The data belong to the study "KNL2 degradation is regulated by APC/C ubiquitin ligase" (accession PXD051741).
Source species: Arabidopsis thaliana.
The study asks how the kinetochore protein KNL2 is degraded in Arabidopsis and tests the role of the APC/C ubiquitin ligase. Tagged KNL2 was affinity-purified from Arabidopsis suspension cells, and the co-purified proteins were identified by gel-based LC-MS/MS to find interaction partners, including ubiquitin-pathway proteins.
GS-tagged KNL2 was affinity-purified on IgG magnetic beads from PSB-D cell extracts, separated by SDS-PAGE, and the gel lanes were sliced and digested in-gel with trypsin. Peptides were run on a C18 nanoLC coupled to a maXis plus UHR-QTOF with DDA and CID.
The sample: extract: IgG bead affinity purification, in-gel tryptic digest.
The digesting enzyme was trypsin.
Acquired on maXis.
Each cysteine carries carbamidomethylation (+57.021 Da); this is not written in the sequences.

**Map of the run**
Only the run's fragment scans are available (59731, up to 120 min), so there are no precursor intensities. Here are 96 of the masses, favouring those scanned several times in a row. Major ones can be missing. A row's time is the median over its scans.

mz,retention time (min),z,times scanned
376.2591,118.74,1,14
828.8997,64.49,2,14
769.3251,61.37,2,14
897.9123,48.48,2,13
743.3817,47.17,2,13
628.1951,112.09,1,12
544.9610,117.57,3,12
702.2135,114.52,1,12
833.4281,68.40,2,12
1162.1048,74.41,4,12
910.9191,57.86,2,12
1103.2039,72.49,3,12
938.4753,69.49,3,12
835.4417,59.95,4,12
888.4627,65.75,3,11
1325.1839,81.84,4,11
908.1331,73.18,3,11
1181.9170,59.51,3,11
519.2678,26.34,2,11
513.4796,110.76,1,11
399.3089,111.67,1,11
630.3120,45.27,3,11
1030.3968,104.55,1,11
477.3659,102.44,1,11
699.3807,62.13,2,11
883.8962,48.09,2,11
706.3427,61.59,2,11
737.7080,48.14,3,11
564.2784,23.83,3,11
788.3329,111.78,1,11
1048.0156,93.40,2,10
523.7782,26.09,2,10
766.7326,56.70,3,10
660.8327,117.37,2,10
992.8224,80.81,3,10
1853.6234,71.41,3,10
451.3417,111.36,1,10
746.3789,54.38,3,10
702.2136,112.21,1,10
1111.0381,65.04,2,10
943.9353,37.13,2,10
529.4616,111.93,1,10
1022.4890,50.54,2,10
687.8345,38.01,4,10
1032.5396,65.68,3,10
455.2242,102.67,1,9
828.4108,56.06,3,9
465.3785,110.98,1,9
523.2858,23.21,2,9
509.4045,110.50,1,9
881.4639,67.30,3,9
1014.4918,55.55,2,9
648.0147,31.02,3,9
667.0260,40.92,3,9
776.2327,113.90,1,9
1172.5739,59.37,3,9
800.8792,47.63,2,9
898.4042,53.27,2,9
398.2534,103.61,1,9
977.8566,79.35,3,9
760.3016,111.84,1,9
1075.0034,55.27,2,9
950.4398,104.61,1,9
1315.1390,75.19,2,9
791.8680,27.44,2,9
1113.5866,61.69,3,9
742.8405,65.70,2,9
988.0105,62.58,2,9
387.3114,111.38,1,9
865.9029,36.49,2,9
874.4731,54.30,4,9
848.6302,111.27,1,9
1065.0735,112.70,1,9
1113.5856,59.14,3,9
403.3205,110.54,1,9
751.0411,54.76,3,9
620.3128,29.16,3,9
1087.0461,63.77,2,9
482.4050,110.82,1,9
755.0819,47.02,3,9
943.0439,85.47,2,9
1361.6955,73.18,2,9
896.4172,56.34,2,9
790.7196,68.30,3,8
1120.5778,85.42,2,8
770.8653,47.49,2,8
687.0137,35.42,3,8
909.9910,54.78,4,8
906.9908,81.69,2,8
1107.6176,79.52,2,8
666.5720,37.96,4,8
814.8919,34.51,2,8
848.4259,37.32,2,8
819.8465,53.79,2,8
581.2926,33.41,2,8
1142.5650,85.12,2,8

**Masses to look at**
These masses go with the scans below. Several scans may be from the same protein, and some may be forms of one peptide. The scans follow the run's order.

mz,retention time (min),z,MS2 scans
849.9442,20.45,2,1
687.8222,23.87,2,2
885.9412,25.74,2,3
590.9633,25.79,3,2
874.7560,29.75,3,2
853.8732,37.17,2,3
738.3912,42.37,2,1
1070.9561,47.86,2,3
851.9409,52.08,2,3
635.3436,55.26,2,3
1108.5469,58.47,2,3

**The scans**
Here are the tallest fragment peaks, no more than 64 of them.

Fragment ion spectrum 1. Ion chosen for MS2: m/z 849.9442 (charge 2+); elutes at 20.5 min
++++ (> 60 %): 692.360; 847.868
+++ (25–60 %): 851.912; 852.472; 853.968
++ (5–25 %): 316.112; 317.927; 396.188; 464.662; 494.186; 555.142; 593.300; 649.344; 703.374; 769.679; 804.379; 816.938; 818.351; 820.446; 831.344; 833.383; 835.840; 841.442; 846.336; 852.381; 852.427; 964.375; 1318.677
Putative peptide: IASIENNHKPVDYAK - fairly confident
Assigned peaks:
m/z 593.30: y10^2
m/z 692.36: y6
m/z 820.45: y7
m/z 841.44: precursor-17^2
m/z 1318.68: b12

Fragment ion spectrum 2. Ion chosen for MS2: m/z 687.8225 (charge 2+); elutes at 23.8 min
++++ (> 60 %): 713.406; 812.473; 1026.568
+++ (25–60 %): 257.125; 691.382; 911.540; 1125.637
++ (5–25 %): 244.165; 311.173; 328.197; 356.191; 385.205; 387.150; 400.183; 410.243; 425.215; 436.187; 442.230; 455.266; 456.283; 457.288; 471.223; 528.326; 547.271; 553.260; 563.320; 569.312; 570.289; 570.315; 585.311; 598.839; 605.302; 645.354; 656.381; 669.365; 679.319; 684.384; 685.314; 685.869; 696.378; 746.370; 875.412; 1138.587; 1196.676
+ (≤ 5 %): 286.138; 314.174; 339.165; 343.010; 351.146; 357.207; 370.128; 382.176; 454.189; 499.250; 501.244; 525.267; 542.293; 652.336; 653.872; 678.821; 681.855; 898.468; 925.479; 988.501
Putative peptide: QEELEAQAEEAK - fairly confident
Assigned peaks:
m/z 370.13: b3-17
m/z 387.15: b3
m/z 547.27: y5
m/z 678.82: precursor-18^2
m/z 679.32: precursor-17^2
m/z 746.37: y7
m/z 875.41: y8
m/z 988.50: y9

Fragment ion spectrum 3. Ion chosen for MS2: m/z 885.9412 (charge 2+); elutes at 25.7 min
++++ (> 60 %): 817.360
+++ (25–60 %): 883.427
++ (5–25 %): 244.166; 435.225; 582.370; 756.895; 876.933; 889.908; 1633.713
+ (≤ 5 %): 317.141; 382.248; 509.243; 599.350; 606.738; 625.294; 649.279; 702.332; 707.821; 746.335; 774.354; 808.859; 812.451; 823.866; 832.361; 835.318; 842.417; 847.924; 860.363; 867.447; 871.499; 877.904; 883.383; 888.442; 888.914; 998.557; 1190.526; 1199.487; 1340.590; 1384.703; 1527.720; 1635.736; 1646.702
Putative peptide: EEKQEESVTEPLQPK - confident
Assigned peaks:
m/z 244.17: y2
m/z 582.37: y5
m/z 756.90: y13^2
m/z 812.45: y7
m/z 860.36: b7
m/z 876.93: precursor-18^2
m/z 998.56: y9
m/z 1384.70: y12
m/z 1527.72: b13

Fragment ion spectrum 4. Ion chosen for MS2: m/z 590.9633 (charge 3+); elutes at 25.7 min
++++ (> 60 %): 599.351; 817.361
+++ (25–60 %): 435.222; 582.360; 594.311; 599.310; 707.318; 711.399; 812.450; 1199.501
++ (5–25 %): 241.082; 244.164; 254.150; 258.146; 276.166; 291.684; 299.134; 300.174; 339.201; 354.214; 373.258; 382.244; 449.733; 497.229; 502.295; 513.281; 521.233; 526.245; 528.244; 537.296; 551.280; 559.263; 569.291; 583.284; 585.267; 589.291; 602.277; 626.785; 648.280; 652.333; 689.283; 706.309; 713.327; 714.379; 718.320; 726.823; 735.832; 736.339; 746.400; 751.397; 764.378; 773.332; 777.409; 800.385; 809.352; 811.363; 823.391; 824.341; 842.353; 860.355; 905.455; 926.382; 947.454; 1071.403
The same neutral mass as scan 3, in a different charge state and at about the same time. The peaks in common include scan 3's b7, y2, y5 and y7.
Putative peptide: EEKQEESVTEPLQPK - fairly confident
Assigned peaks:
m/z 241.08: b2-18
m/z 244.16: y2
m/z 291.68: y5^2
m/z 354.21: y3-18
m/z 497.23: b4-18
m/z 582.36: y5
m/z 711.40: y6
m/z 773.33: b6
m/z 812.45: y7
m/z 842.35: b7-18
m/z 860.36: b7

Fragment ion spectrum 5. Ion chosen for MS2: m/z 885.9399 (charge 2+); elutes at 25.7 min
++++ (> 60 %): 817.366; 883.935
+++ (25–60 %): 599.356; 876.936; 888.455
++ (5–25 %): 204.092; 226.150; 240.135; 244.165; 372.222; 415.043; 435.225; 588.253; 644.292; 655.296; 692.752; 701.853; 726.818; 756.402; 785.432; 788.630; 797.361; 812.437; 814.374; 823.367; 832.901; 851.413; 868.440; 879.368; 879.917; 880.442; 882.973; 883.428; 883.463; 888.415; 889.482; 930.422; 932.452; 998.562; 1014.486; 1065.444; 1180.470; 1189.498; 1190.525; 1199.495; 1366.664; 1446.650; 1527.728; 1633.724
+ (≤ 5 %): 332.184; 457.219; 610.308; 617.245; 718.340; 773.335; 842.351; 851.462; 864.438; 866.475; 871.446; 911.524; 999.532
Same precursor as scan 3 and at about the same time. Recurring here: scan 3's b13, y2, y7 and y9.
Putative peptide: EEKQEESVTEPLQPK - fairly confident
Assigned peaks:
m/z 244.17: y2
m/z 372.22: y3
m/z 644.29: b5
m/z 773.34: b6
m/z 812.44: y7
m/z 842.35: b7-18
m/z 876.94: precursor-18^2
m/z 911.52: y8
m/z 998.56: y9
m/z 1366.66: y12-18
m/z 1527.73: b13

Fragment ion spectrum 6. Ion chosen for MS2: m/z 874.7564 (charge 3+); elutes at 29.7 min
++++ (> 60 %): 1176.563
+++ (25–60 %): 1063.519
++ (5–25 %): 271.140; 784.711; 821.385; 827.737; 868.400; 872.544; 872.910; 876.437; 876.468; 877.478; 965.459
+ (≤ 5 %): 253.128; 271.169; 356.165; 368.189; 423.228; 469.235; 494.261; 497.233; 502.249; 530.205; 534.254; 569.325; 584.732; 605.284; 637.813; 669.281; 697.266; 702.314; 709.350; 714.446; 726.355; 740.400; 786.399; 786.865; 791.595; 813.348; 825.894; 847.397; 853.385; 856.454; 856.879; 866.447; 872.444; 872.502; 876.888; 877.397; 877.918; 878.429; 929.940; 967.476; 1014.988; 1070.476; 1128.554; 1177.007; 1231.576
Putative peptide: AAQPEPVAPVENAGEKEGEEETAAAK - tentative
Assigned peaks:
m/z 253.13: b3-18
m/z 271.14: b3
m/z 368.19: b4
m/z 494.26: internal PEPVA
m/z 497.23: b5
m/z 784.71: y23^3
m/z 786.40: b16-17^2
m/z 872.91: y17-17^2
m/z 929.94: y18^2
m/z 965.46: y19^2
m/z 1014.99: y20^2
m/z 1063.52: y21^2
m/z 1176.56: y23^2
m/z 1231.58: y24-18^2

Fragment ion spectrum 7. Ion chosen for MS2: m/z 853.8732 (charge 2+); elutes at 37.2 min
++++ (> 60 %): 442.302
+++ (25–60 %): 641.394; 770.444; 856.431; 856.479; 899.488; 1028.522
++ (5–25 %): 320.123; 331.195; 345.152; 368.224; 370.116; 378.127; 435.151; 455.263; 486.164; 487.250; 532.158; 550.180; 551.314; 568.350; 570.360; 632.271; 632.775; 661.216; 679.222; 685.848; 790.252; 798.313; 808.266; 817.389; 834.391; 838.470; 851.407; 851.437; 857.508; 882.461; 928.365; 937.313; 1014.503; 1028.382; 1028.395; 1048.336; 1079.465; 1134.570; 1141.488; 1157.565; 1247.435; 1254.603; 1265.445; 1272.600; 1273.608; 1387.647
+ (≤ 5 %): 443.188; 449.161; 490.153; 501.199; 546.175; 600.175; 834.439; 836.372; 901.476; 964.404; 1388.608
Putative peptide: GDFDDEEEEAQPVVK - confident
Assigned peaks:
m/z 320.12: b3
m/z 378.13: internal DFD
m/z 435.15: b4
m/z 442.30: y4
m/z 532.16: b5-18
m/z 550.18: b5
m/z 570.36: y5
m/z 641.39: y6
m/z 661.22: b6-18
m/z 679.22: b6
m/z 770.44: y7
m/z 790.25: b7-18
m/z 808.27: b7
m/z 882.46: y8-17
m/z 899.49: y8
m/z 937.31: b8
m/z 1028.52: y9
m/z 1048.34: b9-18
m/z 1157.57: y10
m/z 1247.44: b11-18
m/z 1254.60: y11-18
m/z 1265.45: b11
m/z 1272.60: y11
m/z 1273.61: y11 iso1
m/z 1387.65: y12

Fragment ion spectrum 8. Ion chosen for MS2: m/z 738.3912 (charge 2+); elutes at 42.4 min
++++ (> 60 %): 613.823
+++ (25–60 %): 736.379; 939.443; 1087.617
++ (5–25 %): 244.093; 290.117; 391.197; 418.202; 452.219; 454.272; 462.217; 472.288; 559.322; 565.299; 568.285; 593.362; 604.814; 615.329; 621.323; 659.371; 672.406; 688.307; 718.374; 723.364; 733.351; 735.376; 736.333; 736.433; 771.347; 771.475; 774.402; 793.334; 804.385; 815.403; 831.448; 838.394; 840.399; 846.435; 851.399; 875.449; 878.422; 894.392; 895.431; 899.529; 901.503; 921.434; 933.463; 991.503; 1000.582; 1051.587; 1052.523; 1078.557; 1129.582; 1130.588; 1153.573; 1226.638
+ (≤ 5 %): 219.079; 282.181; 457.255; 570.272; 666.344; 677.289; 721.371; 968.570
Putative peptide: SMAVSTQVLSPSLR - fairly confident
Assigned peaks:
m/z 219.08: b2
m/z 290.12: b3
m/z 454.27: y4-18
m/z 472.29: y4
m/z 559.32: y5
m/z 672.41: y6
m/z 688.31: b7-17
m/z 771.48: y7
m/z 804.39: b8
m/z 899.53: y8
m/z 1000.58: y9
m/z 1087.62: y10

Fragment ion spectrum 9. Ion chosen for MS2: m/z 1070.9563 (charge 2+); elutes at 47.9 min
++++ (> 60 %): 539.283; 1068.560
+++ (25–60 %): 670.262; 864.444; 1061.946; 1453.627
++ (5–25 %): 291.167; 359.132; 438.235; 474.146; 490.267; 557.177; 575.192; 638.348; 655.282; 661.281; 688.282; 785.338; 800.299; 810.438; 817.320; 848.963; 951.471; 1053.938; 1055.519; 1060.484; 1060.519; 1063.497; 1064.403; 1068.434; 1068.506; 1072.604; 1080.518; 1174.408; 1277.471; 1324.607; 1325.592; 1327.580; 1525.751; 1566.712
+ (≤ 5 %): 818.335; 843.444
Putative peptide: DDENTIEDEESPEVTFSGK - confident
Assigned peaks:
m/z 291.17: y3
m/z 438.24: y4
m/z 474.15: b4
m/z 539.28: y5
m/z 557.18: b5-18
m/z 575.19: b5
m/z 638.35: y6
m/z 670.26: b6-18
m/z 688.28: b6
m/z 800.30: b7-17
m/z 817.32: b7
m/z 864.44: y8
m/z 951.47: y9
m/z 1061.95: precursor-18^2
m/z 1063.50: y10-17
m/z 1080.52: y10
m/z 1277.47: b11
m/z 1453.63: y13
m/z 1566.71: y14

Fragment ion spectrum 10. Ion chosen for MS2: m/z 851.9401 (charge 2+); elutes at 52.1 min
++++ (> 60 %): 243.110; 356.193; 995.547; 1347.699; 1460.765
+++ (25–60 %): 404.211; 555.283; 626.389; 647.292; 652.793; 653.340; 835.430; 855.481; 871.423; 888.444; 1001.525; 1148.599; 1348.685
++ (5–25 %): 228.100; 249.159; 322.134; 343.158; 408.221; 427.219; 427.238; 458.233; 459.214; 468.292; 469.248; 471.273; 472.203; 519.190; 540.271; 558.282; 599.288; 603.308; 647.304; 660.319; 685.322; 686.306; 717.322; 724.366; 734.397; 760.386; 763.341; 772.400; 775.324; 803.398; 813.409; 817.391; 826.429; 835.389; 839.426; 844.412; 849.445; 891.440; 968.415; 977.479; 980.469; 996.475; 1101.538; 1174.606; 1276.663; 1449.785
Putative peptide: NQIAQFLQLDQEQK - confident
Assigned peaks:
m/z 243.11: b2
m/z 356.19: b3
m/z 404.21: y3
m/z 427.24: b4
m/z 555.28: b5
m/z 647.30: y5
m/z 685.32: b6-17
m/z 760.39: y6
m/z 871.42: y7-17
m/z 888.44: y7
m/z 1001.53: y8
m/z 1148.60: y9
m/z 1276.66: y10
m/z 1347.70: y11
m/z 1460.77: y12

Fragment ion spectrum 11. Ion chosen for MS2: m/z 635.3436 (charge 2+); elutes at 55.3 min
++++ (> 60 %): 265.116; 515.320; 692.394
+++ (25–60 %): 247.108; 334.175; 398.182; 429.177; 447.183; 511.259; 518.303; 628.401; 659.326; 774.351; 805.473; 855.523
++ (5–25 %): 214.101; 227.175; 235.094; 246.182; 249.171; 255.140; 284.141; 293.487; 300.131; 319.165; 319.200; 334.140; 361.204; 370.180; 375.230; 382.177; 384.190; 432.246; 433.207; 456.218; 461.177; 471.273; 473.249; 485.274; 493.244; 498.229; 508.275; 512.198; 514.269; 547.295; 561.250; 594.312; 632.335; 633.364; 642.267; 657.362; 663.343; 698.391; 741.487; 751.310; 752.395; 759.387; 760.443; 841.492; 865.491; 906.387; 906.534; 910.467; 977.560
Putative peptide: EYATILAFDVK - leaning
Assigned peaks:
m/z 246.18: y2
m/z 265.12: a2
m/z 334.14: internal AFD
m/z 361.20: y3
m/z 433.21: internal AFDV
m/z 447.18: b4-18
m/z 508.28: y4
m/z 692.39: y6
m/z 805.47: y7
m/z 906.53: y8
m/z 977.56: y9

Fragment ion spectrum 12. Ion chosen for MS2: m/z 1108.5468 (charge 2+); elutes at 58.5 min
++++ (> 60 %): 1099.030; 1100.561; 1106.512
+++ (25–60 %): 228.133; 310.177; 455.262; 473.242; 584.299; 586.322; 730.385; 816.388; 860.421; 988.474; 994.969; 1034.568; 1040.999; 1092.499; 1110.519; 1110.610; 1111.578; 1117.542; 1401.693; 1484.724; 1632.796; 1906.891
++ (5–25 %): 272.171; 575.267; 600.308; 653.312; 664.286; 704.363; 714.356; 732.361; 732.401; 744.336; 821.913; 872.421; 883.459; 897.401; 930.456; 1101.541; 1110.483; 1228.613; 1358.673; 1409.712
Putative peptide: NIINEFQEQGLNTELYYK - confident
Assigned peaks:
m/z 228.13: b2
m/z 310.18: y2
m/z 455.26: b4
m/z 473.24: y3
m/z 584.30: b5
m/z 586.32: y4
m/z 714.36: b6-17
m/z 872.42: y14-18^2
m/z 930.46: y7
m/z 988.47: b8
m/z 994.97: y16^2
m/z 1100.56: y9
m/z 1228.61: y10
m/z 1484.72: b13-17
m/z 1632.80: y13
m/z 1906.89: b16

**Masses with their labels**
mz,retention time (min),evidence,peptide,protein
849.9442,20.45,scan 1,IASIENNHKPVDYAK,EIF5B1
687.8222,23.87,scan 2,QEELEAQAEEAK,EIF5B1
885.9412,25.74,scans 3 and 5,EEKQEESVTEPLQPK,EIF5B1
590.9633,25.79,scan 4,EEKQEESVTEPLQPK,EIF5B1
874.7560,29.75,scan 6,AAQPEPVAPVENAGEKEGEEETAAAK (uncertain),"EIF5B1, if the peptide is right"
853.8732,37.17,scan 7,GDFDDEEEEAQPVVK,EIF5B1
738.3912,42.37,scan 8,SMAVSTQVLSPSLR,KIN14A
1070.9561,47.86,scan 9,DDENTIEDEESPEVTFSGK,EIF5B1
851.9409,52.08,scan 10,NQIAQFLQLDQEQK,KIN14A
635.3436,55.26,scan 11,EYATILAFDVK (uncertain),"EIF5B1, if the peptide is right"
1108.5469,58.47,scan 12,NIINEFQEQGLNTELYYK,EIF5B1

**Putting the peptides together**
- Scans 1, 2, 3, 4, 5, 7, 9 and 12: 6 peptides of Eukaryotic translation initiation factor 5B (EIF5B1, F4I420). These scans cover residues 226-244, 382-396, 448-459, 614-628, 865-882 and 1212-1226 of its 1294 residues. Scans 6 and 11 may belong here too.
- Scans 8 and 10: 2 peptides of Kinesin-like protein KIN-14A (KIN14A, Q9LX99). These scans cover residues 552-565 and 659-672 of its 1273 residues.